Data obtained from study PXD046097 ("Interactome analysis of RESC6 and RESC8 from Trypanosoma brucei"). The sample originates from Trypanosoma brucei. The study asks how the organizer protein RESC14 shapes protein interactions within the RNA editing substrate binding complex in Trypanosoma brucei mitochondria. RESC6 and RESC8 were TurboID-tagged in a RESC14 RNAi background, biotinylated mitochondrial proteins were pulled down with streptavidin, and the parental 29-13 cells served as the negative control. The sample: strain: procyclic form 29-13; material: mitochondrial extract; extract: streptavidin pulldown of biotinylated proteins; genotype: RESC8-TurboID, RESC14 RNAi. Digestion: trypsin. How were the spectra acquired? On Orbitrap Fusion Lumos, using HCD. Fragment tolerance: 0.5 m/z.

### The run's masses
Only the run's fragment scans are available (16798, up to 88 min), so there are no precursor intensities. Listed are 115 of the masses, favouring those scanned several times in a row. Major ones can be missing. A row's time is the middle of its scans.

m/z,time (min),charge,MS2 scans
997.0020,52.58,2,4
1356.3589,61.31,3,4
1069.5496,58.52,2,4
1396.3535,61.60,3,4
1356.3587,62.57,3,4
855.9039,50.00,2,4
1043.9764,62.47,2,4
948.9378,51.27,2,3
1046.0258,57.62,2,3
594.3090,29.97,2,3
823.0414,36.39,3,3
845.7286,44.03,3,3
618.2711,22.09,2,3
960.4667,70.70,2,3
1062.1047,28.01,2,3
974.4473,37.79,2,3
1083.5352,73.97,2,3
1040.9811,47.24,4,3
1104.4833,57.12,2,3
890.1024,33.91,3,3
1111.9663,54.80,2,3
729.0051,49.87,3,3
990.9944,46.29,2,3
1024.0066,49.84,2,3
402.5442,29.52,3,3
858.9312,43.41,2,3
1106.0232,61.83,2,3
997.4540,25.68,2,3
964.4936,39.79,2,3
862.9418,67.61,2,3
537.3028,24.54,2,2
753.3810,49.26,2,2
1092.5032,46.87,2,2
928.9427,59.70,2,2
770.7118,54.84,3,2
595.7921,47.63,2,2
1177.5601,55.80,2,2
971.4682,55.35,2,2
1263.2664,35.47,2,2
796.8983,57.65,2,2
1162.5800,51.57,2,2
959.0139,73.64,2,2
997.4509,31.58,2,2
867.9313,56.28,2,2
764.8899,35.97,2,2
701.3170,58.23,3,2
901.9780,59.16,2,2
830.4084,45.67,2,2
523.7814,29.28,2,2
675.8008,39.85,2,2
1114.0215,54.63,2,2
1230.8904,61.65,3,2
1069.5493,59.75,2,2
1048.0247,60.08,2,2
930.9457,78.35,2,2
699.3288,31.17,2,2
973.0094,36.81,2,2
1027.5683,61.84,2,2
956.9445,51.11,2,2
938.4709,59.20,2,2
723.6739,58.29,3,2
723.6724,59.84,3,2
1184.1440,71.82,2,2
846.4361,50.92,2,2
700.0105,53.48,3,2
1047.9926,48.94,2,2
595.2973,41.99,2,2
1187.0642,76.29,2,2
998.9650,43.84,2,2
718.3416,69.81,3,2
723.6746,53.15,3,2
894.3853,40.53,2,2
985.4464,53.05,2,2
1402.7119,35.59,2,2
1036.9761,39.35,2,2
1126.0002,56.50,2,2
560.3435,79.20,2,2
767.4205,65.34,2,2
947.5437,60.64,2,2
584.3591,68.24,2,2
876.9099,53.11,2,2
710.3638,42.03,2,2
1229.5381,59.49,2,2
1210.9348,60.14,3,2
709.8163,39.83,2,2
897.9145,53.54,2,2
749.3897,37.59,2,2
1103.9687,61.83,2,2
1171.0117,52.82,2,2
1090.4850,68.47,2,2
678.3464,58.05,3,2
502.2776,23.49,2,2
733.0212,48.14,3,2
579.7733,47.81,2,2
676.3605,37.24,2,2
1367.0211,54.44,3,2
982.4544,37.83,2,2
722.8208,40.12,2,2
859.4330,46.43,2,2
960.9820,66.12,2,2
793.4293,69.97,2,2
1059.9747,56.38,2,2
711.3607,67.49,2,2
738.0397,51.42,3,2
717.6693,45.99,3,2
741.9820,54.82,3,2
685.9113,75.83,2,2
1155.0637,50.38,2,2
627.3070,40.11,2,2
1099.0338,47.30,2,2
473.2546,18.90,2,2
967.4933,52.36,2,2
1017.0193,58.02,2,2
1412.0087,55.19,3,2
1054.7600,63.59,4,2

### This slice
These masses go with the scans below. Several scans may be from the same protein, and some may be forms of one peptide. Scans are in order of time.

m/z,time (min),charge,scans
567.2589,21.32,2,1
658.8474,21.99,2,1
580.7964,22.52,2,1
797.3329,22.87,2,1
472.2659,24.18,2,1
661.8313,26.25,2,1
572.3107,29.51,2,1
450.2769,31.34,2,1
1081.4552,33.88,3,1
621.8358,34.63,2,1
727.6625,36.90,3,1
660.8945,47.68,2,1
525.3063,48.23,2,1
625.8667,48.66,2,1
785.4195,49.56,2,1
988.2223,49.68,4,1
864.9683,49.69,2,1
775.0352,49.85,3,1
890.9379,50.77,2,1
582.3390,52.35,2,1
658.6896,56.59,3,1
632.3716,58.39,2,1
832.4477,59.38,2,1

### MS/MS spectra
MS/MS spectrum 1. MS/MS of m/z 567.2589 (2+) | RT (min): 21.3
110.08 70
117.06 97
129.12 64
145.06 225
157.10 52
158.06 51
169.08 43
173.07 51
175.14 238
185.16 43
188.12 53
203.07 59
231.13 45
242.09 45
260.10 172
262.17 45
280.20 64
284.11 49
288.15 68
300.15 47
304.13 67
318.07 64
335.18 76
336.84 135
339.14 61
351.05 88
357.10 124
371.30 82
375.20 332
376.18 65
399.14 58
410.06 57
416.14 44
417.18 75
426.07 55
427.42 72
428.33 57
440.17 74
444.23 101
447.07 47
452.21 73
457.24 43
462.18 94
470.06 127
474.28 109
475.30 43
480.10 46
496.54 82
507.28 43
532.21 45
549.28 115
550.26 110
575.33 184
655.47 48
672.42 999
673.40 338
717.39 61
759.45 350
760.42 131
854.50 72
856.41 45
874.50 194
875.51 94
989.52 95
Candidate sequences:
- SGDDSPTVAER | confident, 99%
From: DUF4460 domain-containing protein (Tb09.160.1280, Q38FQ8)
Fragment ions: 175.14 -> y1; 304.13 -> y2; 375.20 -> y3; 474.28 -> y4; 575.33 -> y5; 288.15 -> y5^2; 672.42 -> y6; 336.84 -> y6^2; 759.45 -> y7; 874.50 -> y8; 989.52 -> y9; 145.06 -> b2; 260.10 -> b3; 462.18 -> b5; 157.10 -> y1-H2O; 457.24 -> y4-NH3; 655.47 -> y6-NH3; 371.30 -> y7-H2O^2; 856.41 -> y8-H2O; 242.09 -> b3-H2O; 357.10 -> b4-H2O; 444.23 -> b5-H2O; 117.06 -> a2; 376.18 -> y3+i; 475.30 -> y4+i; 673.40 -> y6+i; 760.42 -> y7+i; 875.51 -> y8+i

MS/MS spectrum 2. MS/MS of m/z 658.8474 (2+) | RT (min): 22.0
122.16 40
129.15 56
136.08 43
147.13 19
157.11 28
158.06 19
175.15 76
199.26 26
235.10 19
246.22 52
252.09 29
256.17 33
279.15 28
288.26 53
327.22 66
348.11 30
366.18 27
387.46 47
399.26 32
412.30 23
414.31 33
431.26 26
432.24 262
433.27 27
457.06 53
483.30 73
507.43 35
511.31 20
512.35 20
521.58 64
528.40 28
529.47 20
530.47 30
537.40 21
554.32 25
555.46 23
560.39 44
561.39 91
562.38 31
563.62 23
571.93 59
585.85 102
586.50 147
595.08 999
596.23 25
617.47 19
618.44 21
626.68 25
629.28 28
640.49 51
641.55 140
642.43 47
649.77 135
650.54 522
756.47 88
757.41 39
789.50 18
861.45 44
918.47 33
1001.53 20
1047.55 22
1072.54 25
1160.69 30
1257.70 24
Candidate sequences:
- RIEEIDREEK | confident, 99%
From: 73 kDa paraflagellar rod protein (PFRC, Q26789)
Fragment ions: 147.13 -> y1; 561.39 -> y4; 789.50 -> y6; 918.47 -> y7; 1047.55 -> y8; 1160.69 -> y9; 399.26 -> b3; 528.40 -> b4; 641.55 -> b5; 756.47 -> b6; 585.85 -> b9^2; 511.31 -> b4-NH3; 649.77 -> parent-H2O^2; 562.38 -> y4+i; 642.43 -> b5+i; 757.41 -> b6+i

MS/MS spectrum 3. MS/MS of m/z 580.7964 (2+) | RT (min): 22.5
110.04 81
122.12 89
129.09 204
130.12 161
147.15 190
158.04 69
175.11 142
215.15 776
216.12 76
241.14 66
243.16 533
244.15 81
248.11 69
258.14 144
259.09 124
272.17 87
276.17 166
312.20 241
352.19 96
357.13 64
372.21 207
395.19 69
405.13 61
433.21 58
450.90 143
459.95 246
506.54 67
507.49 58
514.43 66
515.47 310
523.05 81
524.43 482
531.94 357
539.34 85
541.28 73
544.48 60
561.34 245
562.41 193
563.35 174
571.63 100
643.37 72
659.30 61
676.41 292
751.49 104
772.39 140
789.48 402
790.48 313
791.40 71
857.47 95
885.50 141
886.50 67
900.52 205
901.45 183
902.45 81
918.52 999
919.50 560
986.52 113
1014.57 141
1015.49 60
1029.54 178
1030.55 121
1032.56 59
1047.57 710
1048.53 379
Against scan 2, this peptide measures about 156.10 Da lighter. The peaks in common include scan 2's y1, y4, y6, y7 and y8. Shifted by that mass: that scan's b3 to 243.16 (b2 here), b4 to 372.21 (b3 here).
Candidate sequences:
- IEEIDREEK | confident, 99%
From: 73 kDa paraflagellar rod protein (PFRC, Q26789)
Fragment ions: 147.15 -> y1; 276.17 -> y2; 405.13 -> y3; 561.34 -> y4; 676.41 -> y5; 789.48 -> y6; 395.19 -> y6^2; 918.52 -> y7; 459.95 -> y7^2; 1047.57 -> y8; 524.43 -> y8^2; 243.16 -> b2; 372.21 -> b3; 885.50 -> b7; 1014.57 -> b8; 129.09 -> y1-H2O; 258.14 -> y2-H2O; 659.30 -> y5-NH3; 772.39 -> y6-NH3; 900.52 -> y7-H2O; 450.90 -> y7-H2O^2; 1029.54 -> y8-H2O; 515.47 -> y8-H2O^2; 215.15 -> a2; 857.47 -> a7; 986.52 -> a8; 571.63 -> parent-H2O^2; 886.50 -> b7+i; 919.50 -> y7+i; 1015.49 -> b8+i; 1048.53 -> y8+i

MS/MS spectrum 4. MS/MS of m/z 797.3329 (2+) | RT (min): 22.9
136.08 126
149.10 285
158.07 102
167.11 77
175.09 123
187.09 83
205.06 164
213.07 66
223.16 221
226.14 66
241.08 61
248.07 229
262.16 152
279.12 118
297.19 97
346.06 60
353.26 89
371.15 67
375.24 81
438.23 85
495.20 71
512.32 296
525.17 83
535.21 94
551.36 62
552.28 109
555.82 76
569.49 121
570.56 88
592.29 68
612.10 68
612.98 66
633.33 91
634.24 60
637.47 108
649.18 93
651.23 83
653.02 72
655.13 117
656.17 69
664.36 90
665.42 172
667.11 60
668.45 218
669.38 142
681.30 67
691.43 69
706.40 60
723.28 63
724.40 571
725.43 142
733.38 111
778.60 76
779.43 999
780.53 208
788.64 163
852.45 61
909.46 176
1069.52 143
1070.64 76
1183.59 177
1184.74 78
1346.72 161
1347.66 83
Candidate sequences:
- SC(cam)YNC(cam)GQPDHISR | confident, 99%
From: Universal minicircle sequence binding protein (UMSBP), putative (Tb10.70.0800, Q38AZ9)
Fragment ions: 175.09 -> y1; 262.16 -> y2; 375.24 -> y3; 512.32 -> y4; 724.40 -> y6; 852.45 -> y7; 909.46 -> y8; 1069.52 -> y9; 535.21 -> y9^2; 1183.59 -> y10; 592.29 -> y10^2; 1346.72 -> y11; 248.07 -> b2; 525.17 -> b4; 158.07 -> y1-NH3; 495.20 -> y4-NH3; 706.40 -> y6-H2O; 788.64 -> parent-H2O^2; 136.08 -> immonium Y; 725.43 -> y6+i; 1070.64 -> y9+i; 1184.74 -> y10+i; 1347.66 -> y11+i

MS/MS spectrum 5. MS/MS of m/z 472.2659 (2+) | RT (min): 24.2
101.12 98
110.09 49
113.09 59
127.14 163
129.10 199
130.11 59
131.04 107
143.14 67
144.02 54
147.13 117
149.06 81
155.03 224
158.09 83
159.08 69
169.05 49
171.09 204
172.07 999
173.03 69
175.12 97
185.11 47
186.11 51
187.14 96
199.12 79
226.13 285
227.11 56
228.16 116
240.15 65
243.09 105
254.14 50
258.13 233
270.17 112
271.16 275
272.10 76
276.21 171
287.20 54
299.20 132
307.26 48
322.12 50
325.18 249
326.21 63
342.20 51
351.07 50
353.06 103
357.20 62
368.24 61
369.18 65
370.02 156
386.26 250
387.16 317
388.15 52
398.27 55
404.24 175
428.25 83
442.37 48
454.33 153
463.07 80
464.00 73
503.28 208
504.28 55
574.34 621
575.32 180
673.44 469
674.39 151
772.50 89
Candidate sequences:
- GNVVAVQEK | confident, 99%
From: NADH dehydrogenase (Tb10.6k15.0960, Q38A31)
Fragment ions: 147.13 -> y1; 276.21 -> y2; 404.24 -> y3; 503.28 -> y4; 574.34 -> y5; 673.44 -> y6; 772.50 -> y7; 172.07 -> b2; 271.16 -> b3; 129.10 -> y1-H2O; 258.13 -> y2-H2O; 386.26 -> y3-H2O; 155.03 -> b2-NH3; 254.14 -> b3-NH3; 243.09 -> a3; 342.20 -> a4; 387.16 -> y3-NH3 or y7^2; 504.28 -> y4+i; 575.32 -> y5+i; 674.39 -> y6+i

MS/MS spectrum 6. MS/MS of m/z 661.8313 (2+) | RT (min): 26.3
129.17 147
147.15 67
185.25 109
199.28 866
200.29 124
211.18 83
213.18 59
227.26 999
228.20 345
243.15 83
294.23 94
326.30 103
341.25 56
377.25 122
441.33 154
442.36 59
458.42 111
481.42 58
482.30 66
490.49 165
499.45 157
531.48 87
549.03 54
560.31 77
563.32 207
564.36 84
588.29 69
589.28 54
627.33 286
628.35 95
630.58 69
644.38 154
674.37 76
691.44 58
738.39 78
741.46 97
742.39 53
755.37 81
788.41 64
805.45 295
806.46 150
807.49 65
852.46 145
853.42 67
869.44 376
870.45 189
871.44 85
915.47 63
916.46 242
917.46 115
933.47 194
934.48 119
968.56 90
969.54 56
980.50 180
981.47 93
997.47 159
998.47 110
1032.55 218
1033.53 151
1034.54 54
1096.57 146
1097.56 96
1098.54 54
Candidate sequences:
- LLVQNQGEM(ox)M(ox)K | confident, 99%
From: ADP/ATP translocase (Tb10.61.1810, Q388C4)
Fragment ions: 147.15 -> y1; 294.23 -> y2; 441.33 -> y3; 627.33 -> y5; 755.37 -> y6; 869.44 -> y7; 997.47 -> y8; 499.45 -> y8^2; 1096.57 -> y9; 549.03 -> y9^2; 227.26 -> b2; 326.30 -> b3; 129.17 -> y1-H2O; 738.39 -> y6-NH3; 980.50 -> y8-NH3; 199.28 -> a2; 442.36 -> y3+i; 628.35 -> y5+i; 870.45 -> y7+i; 981.47 -> y8-NH3+i; 998.47 -> y8+i; 1097.56 -> y9+i

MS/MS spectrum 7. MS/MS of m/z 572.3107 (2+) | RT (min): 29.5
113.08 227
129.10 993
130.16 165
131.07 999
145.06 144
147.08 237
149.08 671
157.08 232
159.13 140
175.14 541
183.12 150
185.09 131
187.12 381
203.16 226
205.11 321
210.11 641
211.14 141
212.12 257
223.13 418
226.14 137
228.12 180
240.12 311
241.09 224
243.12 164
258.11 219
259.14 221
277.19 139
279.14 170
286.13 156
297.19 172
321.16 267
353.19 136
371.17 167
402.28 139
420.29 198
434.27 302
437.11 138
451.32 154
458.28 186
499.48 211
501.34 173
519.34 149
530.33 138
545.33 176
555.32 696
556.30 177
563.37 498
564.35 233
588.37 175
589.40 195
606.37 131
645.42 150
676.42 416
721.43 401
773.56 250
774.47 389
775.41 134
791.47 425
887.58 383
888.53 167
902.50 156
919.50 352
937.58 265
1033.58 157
Candidate sequences:
- EQLGQSVQVR | confident, 99%
From: Protoheme IX farnesyltransferase, mitochondrial (Tb05.30H13.320, Q57VD2)
Fragment ions: 175.14 -> y1; 402.28 -> y3; 501.34 -> y4; 588.37 -> y5; 773.56 -> y7; 258.11 -> b2; 371.17 -> b3; 157.08 -> y1-H2O; 240.12 -> b2-H2O; 353.19 -> b3-H2O; 563.37 -> parent-H2O^2

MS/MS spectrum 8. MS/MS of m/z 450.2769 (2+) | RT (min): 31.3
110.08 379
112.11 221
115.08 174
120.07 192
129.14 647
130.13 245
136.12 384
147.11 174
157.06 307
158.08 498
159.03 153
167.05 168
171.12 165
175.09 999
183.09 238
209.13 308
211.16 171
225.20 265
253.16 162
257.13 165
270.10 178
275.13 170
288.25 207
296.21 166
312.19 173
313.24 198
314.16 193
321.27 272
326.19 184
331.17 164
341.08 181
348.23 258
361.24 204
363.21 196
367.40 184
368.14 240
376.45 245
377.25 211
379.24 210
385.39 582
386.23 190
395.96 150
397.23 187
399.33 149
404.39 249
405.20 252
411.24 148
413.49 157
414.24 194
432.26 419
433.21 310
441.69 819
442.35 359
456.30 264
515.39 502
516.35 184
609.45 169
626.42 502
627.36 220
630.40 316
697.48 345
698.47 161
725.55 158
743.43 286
Candidate sequences:
- RLDALGVR | confident, 99%
From: NADH dehydrogenase (Tb10.6k15.0960, Q38A31)
Fragment ions: 175.09 -> y1; 331.17 -> y3; 515.39 -> y5; 630.40 -> y6; 743.43 -> y7; 270.10 -> b2; 385.39 -> b3; 456.30 -> b4; 626.42 -> b6; 725.55 -> b7; 157.06 -> y1-H2O; 313.24 -> y3-H2O; 253.16 -> b2-NH3; 368.14 -> b3-NH3; 129.14 -> a1; 441.69 -> parent-H2O^2; 386.23 -> b3+i; 516.35 -> y5+i; 627.36 -> b6+i

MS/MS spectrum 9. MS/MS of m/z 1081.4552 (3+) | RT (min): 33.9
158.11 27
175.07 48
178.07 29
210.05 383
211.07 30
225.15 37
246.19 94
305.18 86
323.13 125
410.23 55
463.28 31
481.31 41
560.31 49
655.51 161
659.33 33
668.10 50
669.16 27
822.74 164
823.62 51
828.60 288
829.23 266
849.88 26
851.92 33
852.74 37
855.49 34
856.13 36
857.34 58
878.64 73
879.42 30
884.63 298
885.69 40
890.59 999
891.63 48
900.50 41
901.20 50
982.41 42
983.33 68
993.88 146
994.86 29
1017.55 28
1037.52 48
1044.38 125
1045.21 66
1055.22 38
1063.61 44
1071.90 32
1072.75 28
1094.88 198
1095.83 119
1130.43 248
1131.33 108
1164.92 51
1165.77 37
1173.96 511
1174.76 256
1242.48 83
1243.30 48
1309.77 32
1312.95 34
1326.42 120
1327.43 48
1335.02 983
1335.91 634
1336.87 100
Candidate sequences:
- ADNMQMSNARTCYNCGQPGHMSRECPNAR | leaning, 70%
- something unlisted | doubtful, 30%
From: Universal minicircle sequence binding protein (UMSBP), putative (Tb10.70.0800, Q38AZ9), if the peptide is right
Fragment ions: 175.07 -> y1; 246.19 -> y2; 1063.61 -> y9; 822.74 -> y22^3; 158.11 -> y1-NH3; 993.88 -> b18^2 or b27-H2O^3

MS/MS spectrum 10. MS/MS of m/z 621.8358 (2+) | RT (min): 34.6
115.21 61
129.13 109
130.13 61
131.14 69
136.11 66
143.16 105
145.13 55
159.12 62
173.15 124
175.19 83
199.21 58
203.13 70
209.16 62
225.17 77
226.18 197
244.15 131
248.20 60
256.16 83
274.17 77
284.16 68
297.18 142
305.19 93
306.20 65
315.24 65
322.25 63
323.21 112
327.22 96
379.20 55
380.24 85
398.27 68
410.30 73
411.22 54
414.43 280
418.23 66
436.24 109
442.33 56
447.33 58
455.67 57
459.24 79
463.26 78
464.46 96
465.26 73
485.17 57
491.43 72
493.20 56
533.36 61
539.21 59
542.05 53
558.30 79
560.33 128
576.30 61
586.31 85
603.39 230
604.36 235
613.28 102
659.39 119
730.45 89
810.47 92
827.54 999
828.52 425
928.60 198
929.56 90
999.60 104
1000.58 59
Candidate sequences:
- AATATPASLHFR | confident, 99%
From: LicD/FKTN/FKRP nucleotidyltransferase domain-containing protein (Tb11.01.6180, Q381Y0)
Fragment ions: 175.19 -> y1; 322.25 -> y2; 459.24 -> y3; 659.39 -> y5; 730.45 -> y6; 827.54 -> y7; 414.43 -> y7^2; 928.60 -> y8; 999.60 -> y9; 586.31 -> y11^2; 143.16 -> b2; 244.15 -> b3; 315.24 -> b4; 305.19 -> y2-NH3; 442.33 -> y3-NH3; 810.47 -> y7-NH3; 226.18 -> b3-H2O; 297.18 -> b4-H2O; 398.27 -> b5-H2O; 115.21 -> a2; 828.52 -> y7+i; 929.56 -> y8+i; 1000.58 -> y9+i

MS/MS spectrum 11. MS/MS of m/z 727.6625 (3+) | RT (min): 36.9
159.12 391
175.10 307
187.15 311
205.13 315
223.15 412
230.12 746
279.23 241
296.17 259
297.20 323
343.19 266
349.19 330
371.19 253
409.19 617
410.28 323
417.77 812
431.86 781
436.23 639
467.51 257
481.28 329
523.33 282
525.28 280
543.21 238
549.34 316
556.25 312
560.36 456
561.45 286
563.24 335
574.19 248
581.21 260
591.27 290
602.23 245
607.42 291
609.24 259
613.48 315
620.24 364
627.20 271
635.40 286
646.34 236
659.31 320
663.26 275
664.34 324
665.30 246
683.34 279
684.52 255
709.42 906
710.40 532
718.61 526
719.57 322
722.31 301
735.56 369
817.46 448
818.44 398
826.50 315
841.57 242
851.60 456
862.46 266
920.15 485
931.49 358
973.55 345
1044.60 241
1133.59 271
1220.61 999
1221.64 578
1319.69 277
Candidate sequences:
- NDIHSASHVSC(cam)FNYLSSDK | confident, 99%
From: LicD/FKTN/FKRP nucleotidyltransferase domain-containing protein (Tb11.01.6180, Q381Y0)
Fragment ions: 349.19 -> y3; 175.10 -> y3^2; 436.23 -> y4; 549.34 -> y5; 826.50 -> y7; 973.55 -> y8; 1133.59 -> y9; 1220.61 -> y10; 1319.69 -> y11; 851.60 -> y15^2; 920.15 -> y16^2; 230.12 -> b2; 343.19 -> b3; 862.46 -> b8; 431.86 -> b8^2; 481.28 -> b9^2; 735.56 -> b13^2; 1221.64 -> y10+i

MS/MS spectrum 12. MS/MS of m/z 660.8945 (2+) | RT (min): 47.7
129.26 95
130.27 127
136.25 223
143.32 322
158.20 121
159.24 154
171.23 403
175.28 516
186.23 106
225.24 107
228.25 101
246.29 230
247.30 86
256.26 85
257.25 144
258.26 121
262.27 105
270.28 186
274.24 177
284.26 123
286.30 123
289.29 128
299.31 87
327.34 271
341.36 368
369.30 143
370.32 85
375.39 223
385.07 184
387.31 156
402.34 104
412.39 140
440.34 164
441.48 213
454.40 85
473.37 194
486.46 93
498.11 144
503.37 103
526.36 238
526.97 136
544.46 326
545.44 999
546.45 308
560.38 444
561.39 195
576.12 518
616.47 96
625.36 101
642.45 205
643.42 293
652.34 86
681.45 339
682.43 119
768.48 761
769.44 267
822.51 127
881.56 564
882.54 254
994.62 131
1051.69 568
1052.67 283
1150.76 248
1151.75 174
Candidate sequences:
- AVVGLLSHAALGGR | confident, 99%
From: LicD/FKTN/FKRP nucleotidyltransferase domain-containing protein (Tb11.01.6180, Q381Y0)
Fragment ions: 175.28 -> y1; 289.29 -> y3; 402.34 -> y4; 473.37 -> y5; 544.46 -> y6; 681.45 -> y7; 341.36 -> y7^2; 768.48 -> y8; 385.07 -> y8^2; 881.56 -> y9; 441.48 -> y9^2; 994.62 -> y10; 498.11 -> y10^2; 1051.69 -> y11; 1150.76 -> y12; 576.12 -> y12^2; 171.23 -> b2; 270.28 -> b3; 327.34 -> b4; 440.34 -> b5; 545.44 -> b12^2; 158.20 -> y1-NH3; 143.32 -> a2; 299.31 -> a4; 412.39 -> a5; 526.36 -> y6-H2O or y11^2; 682.43 -> y7+i; 769.44 -> y8+i; 882.54 -> y9+i; 1052.67 -> y11+i; 1151.75 -> y12+i

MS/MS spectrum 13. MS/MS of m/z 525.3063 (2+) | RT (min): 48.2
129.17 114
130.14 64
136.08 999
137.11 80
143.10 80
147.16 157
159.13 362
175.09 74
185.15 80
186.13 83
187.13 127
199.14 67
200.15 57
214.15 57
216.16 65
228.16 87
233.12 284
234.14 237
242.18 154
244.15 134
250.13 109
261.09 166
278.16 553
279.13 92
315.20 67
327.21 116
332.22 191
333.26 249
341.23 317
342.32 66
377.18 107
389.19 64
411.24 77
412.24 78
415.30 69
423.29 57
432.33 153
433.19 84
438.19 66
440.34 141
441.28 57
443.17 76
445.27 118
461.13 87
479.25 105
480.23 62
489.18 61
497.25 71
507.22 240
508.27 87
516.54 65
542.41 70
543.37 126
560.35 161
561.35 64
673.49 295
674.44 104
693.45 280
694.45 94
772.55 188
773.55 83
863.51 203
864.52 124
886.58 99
Candidate sequences:
- YNVLQVVSK | confident, 99%
From: 40S ribosomal proteins S11, putative (Tb10.70.7695, Q38CI4)
Fragment ions: 147.16 -> y1; 333.26 -> y3; 432.33 -> y4; 560.35 -> y5; 673.49 -> y6; 772.55 -> y7; 886.58 -> y8; 278.16 -> b2; 377.18 -> b3; 129.17 -> y1-H2O; 216.16 -> y2-H2O; 315.20 -> y3-H2O; 415.30 -> y4-NH3; 542.41 -> y5-H2O; 543.37 -> y5-NH3; 261.09 -> b2-NH3; 250.13 -> a2; 516.54 -> parent-H2O^2; 561.35 -> y5+i; 674.44 -> y6+i; 773.55 -> y7+i

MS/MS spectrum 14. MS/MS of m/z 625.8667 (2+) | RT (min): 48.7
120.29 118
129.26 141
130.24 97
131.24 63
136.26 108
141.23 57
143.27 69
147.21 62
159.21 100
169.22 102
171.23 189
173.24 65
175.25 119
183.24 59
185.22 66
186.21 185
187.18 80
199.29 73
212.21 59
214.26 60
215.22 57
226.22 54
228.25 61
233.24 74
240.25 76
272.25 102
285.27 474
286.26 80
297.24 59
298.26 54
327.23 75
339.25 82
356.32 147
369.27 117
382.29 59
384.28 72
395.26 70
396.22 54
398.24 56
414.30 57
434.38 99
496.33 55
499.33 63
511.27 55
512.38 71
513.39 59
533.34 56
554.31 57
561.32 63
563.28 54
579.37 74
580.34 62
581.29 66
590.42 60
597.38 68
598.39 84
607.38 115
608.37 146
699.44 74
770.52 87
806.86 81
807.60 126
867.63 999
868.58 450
Candidate sequences:
- VANVPASLLNPR | confident, 99%
From: phosphoenolpyruvate carboxykinase (ATP) (28H13.455, Q586V2)
Fragment ions: 175.25 -> y1; 272.25 -> y2; 499.33 -> y4; 699.44 -> y6; 770.52 -> y7; 867.63 -> y8; 434.38 -> y8^2; 171.23 -> b2; 285.27 -> b3; 384.28 -> b4; 369.27 -> y3-NH3; 143.27 -> a2; 356.32 -> a4; 868.58 -> y8+i

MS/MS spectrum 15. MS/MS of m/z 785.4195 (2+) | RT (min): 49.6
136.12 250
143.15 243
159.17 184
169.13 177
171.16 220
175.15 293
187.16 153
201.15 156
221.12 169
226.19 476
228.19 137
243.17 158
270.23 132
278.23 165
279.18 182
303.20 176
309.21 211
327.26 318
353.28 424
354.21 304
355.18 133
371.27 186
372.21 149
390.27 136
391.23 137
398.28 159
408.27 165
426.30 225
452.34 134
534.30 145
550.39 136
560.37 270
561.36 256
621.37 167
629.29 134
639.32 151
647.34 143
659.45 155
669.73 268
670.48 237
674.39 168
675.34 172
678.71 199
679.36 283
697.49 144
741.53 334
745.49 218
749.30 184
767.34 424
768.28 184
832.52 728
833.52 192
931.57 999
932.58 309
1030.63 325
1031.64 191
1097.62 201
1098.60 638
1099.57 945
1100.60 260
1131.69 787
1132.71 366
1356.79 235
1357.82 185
Candidate sequences:
- AAAPQTVVSALEEQR | confident, 99%
From: Kinetoplast-associated protein, putative (Tb08.10K10.440, Q57YV4)
Fragment ions: 175.15 -> y1; 303.20 -> y2; 561.36 -> y4; 674.39 -> y5; 745.49 -> y6; 832.52 -> y7; 931.57 -> y8; 1030.63 -> y9; 1131.69 -> y10; 1356.79 -> y12; 143.15 -> b2; 639.32 -> b7; 621.37 -> b7-H2O; 833.52 -> y7+i; 932.58 -> y8+i; 1031.64 -> y9+i; 1132.71 -> y10+i; 1357.82 -> y12+i

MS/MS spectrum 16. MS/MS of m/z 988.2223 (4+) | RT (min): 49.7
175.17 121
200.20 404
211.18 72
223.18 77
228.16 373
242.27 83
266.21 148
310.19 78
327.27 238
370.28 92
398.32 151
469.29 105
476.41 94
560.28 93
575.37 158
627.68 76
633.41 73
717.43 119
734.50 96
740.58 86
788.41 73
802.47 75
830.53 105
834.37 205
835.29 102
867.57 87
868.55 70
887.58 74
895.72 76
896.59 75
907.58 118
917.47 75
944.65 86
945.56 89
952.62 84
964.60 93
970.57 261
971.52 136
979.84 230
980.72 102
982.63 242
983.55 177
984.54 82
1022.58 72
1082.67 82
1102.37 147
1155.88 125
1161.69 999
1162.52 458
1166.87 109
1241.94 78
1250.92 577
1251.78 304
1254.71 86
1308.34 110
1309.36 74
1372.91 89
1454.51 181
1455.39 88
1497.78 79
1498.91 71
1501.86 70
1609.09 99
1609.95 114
Candidate sequences:
- NIVAAPPAPLVYEDPAEC(cam)DDSEVQDTAHDEAVEVKR | confident, 99%
From: Kinetoplast-associated protein, putative (Tb08.10K10.440, Q57YV4)
Fragment ions: 175.17 -> y1; 266.21 -> y4^2; 830.53 -> y7; 945.56 -> y8; 1082.67 -> y9; 1254.71 -> y11; 1497.78 -> y13; 964.60 -> y17^2; 1102.37 -> y19^2; 1166.87 -> y20^2; 1250.92 -> y22^2; 834.37 -> y22^3; 1308.34 -> y23^2; 1372.91 -> y24^2; 1454.51 -> y25^2; 1609.09 -> y28^2; 1161.69 -> y31^3; 228.16 -> b2; 327.27 -> b3; 398.32 -> b4; 469.29 -> b5; 734.50 -> b8; 944.65 -> b10; 211.18 -> b2-NH3; 310.19 -> b3-NH3; 717.43 -> b8-NH3; 200.20 -> a2; 370.28 -> a4; 1498.91 -> y13+i

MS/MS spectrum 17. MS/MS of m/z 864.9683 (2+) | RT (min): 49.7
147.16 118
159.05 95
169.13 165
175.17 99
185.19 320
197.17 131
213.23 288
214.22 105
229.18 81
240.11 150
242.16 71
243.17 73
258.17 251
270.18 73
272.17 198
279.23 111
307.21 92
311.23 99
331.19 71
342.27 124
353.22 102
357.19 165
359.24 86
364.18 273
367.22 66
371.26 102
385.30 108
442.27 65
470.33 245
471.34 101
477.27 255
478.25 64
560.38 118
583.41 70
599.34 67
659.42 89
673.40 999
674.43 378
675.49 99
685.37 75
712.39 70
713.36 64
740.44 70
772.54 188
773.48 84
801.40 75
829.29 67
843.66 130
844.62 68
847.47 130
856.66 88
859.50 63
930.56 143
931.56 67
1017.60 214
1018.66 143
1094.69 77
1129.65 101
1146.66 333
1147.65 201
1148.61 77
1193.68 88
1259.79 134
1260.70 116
Candidate sequences:
- IVEQIESSAVPVIGC(cam)K | confident, 99%
From: Uncharacterized protein (Tb10.6k15.3040, Q38AK3)
Fragment ions: 147.16 -> y1; 307.21 -> y2; 364.18 -> y3; 477.27 -> y4; 673.40 -> y6; 772.54 -> y7; 843.66 -> y8; 930.56 -> y9; 1017.60 -> y10; 1146.66 -> y11; 1259.79 -> y12; 213.23 -> b2; 342.27 -> b3; 470.33 -> b4; 583.41 -> b5; 712.39 -> b6; 1129.65 -> y11-NH3; 185.19 -> a2; 442.27 -> a4; 471.34 -> b4+i; 478.25 -> y4+i; 674.43 -> y6+i; 773.48 -> y7+i; 844.62 -> y8+i; 931.56 -> y9+i; 1018.66 -> y10+i; 1147.65 -> y11+i; 1260.70 -> y12+i

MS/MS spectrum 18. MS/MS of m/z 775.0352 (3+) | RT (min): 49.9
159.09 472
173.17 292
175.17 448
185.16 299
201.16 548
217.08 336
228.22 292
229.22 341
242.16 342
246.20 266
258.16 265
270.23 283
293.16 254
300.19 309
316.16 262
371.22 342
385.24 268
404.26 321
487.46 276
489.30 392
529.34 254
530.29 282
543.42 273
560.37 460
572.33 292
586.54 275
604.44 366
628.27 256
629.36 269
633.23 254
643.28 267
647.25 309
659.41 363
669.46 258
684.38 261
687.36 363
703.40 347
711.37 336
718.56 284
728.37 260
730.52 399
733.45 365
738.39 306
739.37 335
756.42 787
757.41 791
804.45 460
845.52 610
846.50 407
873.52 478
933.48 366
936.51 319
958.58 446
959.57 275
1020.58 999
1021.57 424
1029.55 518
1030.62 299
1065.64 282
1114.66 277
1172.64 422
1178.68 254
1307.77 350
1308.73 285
Candidate sequences:
- RAAC(cam)IDSVTESISEAEDATAAR | confident, 99%
From: DUF4460 domain-containing protein (Tb09.160.1280, Q38FQ8)
Fragment ions: 175.17 -> y1; 246.20 -> y2; 489.30 -> y5; 604.44 -> y6; 733.45 -> y7; 804.45 -> y8; 933.48 -> y9; 1020.58 -> y10; 228.22 -> b2; 572.33 -> b5; 687.36 -> b6; 873.52 -> b8; 669.46 -> b6-H2O; 756.42 -> b7-H2O; 757.41 -> b7-NH3; 643.28 -> b12-H2O^2; 1021.57 -> y10+i

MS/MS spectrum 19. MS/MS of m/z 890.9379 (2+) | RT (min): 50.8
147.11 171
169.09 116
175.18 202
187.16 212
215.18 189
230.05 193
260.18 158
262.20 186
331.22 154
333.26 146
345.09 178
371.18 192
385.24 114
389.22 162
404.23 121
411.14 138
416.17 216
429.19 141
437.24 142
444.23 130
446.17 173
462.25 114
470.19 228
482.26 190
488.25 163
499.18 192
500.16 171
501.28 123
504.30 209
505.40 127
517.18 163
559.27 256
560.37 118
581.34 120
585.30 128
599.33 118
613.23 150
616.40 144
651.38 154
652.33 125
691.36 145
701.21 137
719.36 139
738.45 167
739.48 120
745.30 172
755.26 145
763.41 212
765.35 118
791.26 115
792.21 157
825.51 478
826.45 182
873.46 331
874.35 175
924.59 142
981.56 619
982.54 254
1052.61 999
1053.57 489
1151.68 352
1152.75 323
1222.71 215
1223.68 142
Candidate sequences:
- ITNDDAVAGVSSFDELK | confident, 99%
From: Uncharacterized protein (Tb10.6k15.3040, Q38AK3)
Fragment ions: 147.11 -> y1; 260.18 -> y2; 389.22 -> y3; 504.30 -> y4; 651.38 -> y5; 738.45 -> y6; 825.51 -> y7; 924.59 -> y8; 981.56 -> y9; 1052.61 -> y10; 1151.68 -> y11; 1222.71 -> y12; 215.18 -> b2; 444.23 -> b4; 559.27 -> b5; 613.23 -> b6-NH3; 187.16 -> a2; 560.37 -> b5+i; 826.45 -> y7+i; 982.54 -> y9+i; 1053.57 -> y10+i; 1152.75 -> y11+i; 1223.68 -> y12+i

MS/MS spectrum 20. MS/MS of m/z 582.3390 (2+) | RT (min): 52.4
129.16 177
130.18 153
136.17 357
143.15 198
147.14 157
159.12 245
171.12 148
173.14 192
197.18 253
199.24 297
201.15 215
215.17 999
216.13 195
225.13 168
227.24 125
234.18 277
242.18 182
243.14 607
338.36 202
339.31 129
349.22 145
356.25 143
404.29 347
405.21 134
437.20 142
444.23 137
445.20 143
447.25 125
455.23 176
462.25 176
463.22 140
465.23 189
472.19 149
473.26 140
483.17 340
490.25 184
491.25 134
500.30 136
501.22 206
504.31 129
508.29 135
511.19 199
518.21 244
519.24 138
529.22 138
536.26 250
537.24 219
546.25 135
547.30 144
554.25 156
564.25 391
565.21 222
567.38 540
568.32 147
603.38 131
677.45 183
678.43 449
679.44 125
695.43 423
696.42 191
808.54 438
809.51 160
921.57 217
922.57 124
Candidate sequences:
- ELLIQYGLSK | confident, 99%
From: DUF4460 domain-containing protein (Tb09.160.1280, Q38FQ8)
Fragment ions: 147.14 -> y1; 234.18 -> y2; 404.29 -> y4; 567.38 -> y5; 695.43 -> y6; 808.54 -> y7; 921.57 -> y8; 243.14 -> b2; 356.25 -> b3; 129.16 -> y1-H2O; 678.43 -> y6-NH3; 225.13 -> b2-H2O; 215.17 -> a2; 136.17 -> immonium Y; 405.21 -> y4+i; 568.32 -> y5+i; 679.44 -> y6-NH3+i; 696.42 -> y6+i; 809.51 -> y7+i; 922.57 -> y8+i

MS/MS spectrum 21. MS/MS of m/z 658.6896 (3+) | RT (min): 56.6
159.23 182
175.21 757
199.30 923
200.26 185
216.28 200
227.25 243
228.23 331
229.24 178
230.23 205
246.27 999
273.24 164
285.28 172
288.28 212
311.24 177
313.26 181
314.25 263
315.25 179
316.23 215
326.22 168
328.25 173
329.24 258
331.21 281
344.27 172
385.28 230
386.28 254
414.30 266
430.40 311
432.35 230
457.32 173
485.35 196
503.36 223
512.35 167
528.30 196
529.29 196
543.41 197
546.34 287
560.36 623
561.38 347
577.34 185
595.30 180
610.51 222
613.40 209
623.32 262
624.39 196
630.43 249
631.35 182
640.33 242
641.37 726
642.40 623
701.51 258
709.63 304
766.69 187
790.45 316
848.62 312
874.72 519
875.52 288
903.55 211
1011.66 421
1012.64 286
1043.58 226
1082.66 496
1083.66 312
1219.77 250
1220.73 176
Candidate sequences:
- IITDNPTHAYFASLAAIR | confident, 99%
From: Uncharacterized protein (Tb11.02.4810, Q384X3)
Fragment ions: 175.21 -> y1; 288.28 -> y2; 430.40 -> y4; 543.41 -> y5; 630.43 -> y6; 701.51 -> y7; 848.62 -> y8; 1011.66 -> y9; 1082.66 -> y10; 1219.77 -> y11; 610.51 -> y11^2; 709.63 -> y13^2; 766.69 -> y14^2; 874.72 -> y16^2; 227.25 -> b2; 328.25 -> b3; 199.30 -> a2; 1012.64 -> y9+i; 1083.66 -> y10+i; 1220.73 -> y11+i

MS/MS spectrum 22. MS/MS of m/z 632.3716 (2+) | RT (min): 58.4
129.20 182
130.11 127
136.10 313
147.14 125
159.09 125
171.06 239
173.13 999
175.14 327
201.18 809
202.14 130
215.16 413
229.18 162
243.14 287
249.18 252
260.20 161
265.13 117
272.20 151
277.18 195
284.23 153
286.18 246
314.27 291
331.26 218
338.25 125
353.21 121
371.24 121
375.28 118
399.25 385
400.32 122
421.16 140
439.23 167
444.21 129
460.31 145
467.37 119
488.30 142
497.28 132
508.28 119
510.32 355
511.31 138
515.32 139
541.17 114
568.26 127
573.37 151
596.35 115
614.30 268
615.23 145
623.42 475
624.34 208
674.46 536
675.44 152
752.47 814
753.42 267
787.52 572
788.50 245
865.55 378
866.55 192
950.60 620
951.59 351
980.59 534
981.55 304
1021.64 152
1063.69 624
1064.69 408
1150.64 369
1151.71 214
Candidate sequences:
- TVLYITLEGVR | confident, 99%
From: methionine--tRNA ligase (Tb10.70.6470, Q38C91)
Fragment ions: 175.14 -> y1; 331.26 -> y3; 460.31 -> y4; 573.37 -> y5; 674.46 -> y6; 787.52 -> y7; 950.60 -> y8; 1063.69 -> y9; 201.18 -> b2; 314.27 -> b3; 173.13 -> a2; 286.18 -> a3; 623.42 -> parent-H2O^2; 136.10 -> immonium Y; 675.44 -> y6+i; 788.50 -> y7+i; 951.59 -> y8+i; 1064.69 -> y9+i

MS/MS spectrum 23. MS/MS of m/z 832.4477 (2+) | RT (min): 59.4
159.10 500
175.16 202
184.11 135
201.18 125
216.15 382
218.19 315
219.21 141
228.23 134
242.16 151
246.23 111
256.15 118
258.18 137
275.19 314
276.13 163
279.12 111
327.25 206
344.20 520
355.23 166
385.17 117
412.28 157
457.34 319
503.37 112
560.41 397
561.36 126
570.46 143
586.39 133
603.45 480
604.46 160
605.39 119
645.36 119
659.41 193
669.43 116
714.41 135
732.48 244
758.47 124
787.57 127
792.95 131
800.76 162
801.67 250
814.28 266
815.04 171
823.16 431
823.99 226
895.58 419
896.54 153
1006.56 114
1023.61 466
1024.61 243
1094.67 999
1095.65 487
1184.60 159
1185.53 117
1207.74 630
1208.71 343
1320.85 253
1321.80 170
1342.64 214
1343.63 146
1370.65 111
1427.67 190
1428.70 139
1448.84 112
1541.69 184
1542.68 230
Candidate sequences:
- SQQLLAQYEPLAFR | confident, 99%
From: Uncharacterized protein (Tb11.01.1930, Q383R2)
Fragment ions: 175.16 -> y1; 603.45 -> y5; 732.48 -> y6; 895.58 -> y7; 1023.61 -> y8; 1094.67 -> y9; 1207.74 -> y10; 1320.85 -> y11; 1448.84 -> y12; 216.15 -> b2; 344.20 -> b3; 457.34 -> b4; 570.46 -> b5; 1342.64 -> b12; 586.39 -> y5-NH3; 714.41 -> y6-H2O; 1006.56 -> y8-NH3; 503.37 -> y8-H2O^2; 327.25 -> b3-NH3; 823.16 -> parent-H2O^2; 604.46 -> y5+i; 896.54 -> y7+i; 1024.61 -> y8+i; 1095.65 -> y9+i; 1208.71 -> y10+i; 1321.80 -> y11+i; 1343.63 -> b12+i

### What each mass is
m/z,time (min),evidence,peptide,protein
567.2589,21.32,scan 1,SGDDSPTVAER,DUF4460 domain-containing protein (Q38FQ8)
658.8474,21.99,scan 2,RIEEIDREEK,PFRC
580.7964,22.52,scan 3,IEEIDREEK,PFRC
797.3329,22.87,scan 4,SC(cam)YNC(cam)GQPDHISR,"Universal minicircle sequence binding protein (UMSBP), putative (Q38AZ9)"
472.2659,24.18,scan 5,GNVVAVQEK,NADH dehydrogenase (Q38A31)
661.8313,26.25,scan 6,LLVQNQGEM(ox)M(ox)K,ADP/ATP translocase (Q388C4)
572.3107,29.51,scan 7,EQLGQSVQVR,Tb05.30H13.320
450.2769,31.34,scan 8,RLDALGVR,NADH dehydrogenase (Q38A31)
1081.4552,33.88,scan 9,ADNMQMSNARTCYNCGQPGHMSRECPNAR (uncertain),"Universal minicircle sequence binding protein (UMSBP), putative (Q38AZ9), if the peptide is right"
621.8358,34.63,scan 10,AATATPASLHFR,LicD/FKTN/FKRP nucleotidyltransferase domain-containing protein (Q381Y0)
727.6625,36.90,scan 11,NDIHSASHVSC(cam)FNYLSSDK,LicD/FKTN/FKRP nucleotidyltransferase domain-containing protein (Q381Y0)
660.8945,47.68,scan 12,AVVGLLSHAALGGR,LicD/FKTN/FKRP nucleotidyltransferase domain-containing protein (Q381Y0)
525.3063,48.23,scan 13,YNVLQVVSK,"40S ribosomal proteins S11, putative (Q38CI4)"
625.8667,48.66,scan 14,VANVPASLLNPR,28H13.455
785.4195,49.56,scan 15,AAAPQTVVSALEEQR,Tb08.10K10.440
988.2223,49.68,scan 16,NIVAAPPAPLVYEDPAEC(cam)DDSEVQDTAHDEAVEVKR,Tb08.10K10.440
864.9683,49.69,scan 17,IVEQIESSAVPVIGC(cam)K,Uncharacterized protein (Q38AK3)
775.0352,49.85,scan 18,RAAC(cam)IDSVTESISEAEDATAAR,DUF4460 domain-containing protein (Q38FQ8)
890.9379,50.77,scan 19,ITNDDAVAGVSSFDELK,Uncharacterized protein (Q38AK3)
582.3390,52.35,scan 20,ELLIQYGLSK,DUF4460 domain-containing protein (Q38FQ8)
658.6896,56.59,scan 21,IITDNPTHAYFASLAAIR,Uncharacterized protein (Q384X3)
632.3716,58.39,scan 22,TVLYITLEGVR,methionine--tRNA ligase (Q38C91)
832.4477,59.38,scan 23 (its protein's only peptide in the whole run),SQQLLAQYEPLAFR,Uncharacterized protein (Q383R2) (rests on one peptide)

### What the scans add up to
- Scans 1, 18 and 20: 3 peptides of DUF4460 domain-containing protein (Tb09.160.1280, Q38FQ8). These scans cover residues 136-157, 334-343 and 530-540 of its 676 residues.
- Scans 2 and 3: 2 peptides of 73 kDa paraflagellar rod protein (PFRC, Q26789). These scans cover residues 347-356 of its 595 residues.
- Scans 5 and 8: 2 peptides of NADH dehydrogenase (Tb10.6k15.0960, Q38A31). These scans cover residues 242-249 and 253-261 of its 491 residues.
- Scans 10, 11 and 12: 3 peptides of LicD/FKTN/FKRP nucleotidyltransferase domain-containing protein (Tb11.01.6180, Q381Y0). These scans cover residues 56-86 and 263-276 of its 414 residues.
- Scans 15 and 16: 2 peptides of Kinetoplast-associated protein, putative (Tb08.10K10.440, Q57YV4). These scans cover residues 169-183 and 187-222 of its 1028 residues.
- Scans 17 and 19: 2 peptides of Uncharacterized protein (Tb10.6k15.3040, Q38AK3). These scans cover residues 429-444 and 556-572 of its 1432 residues.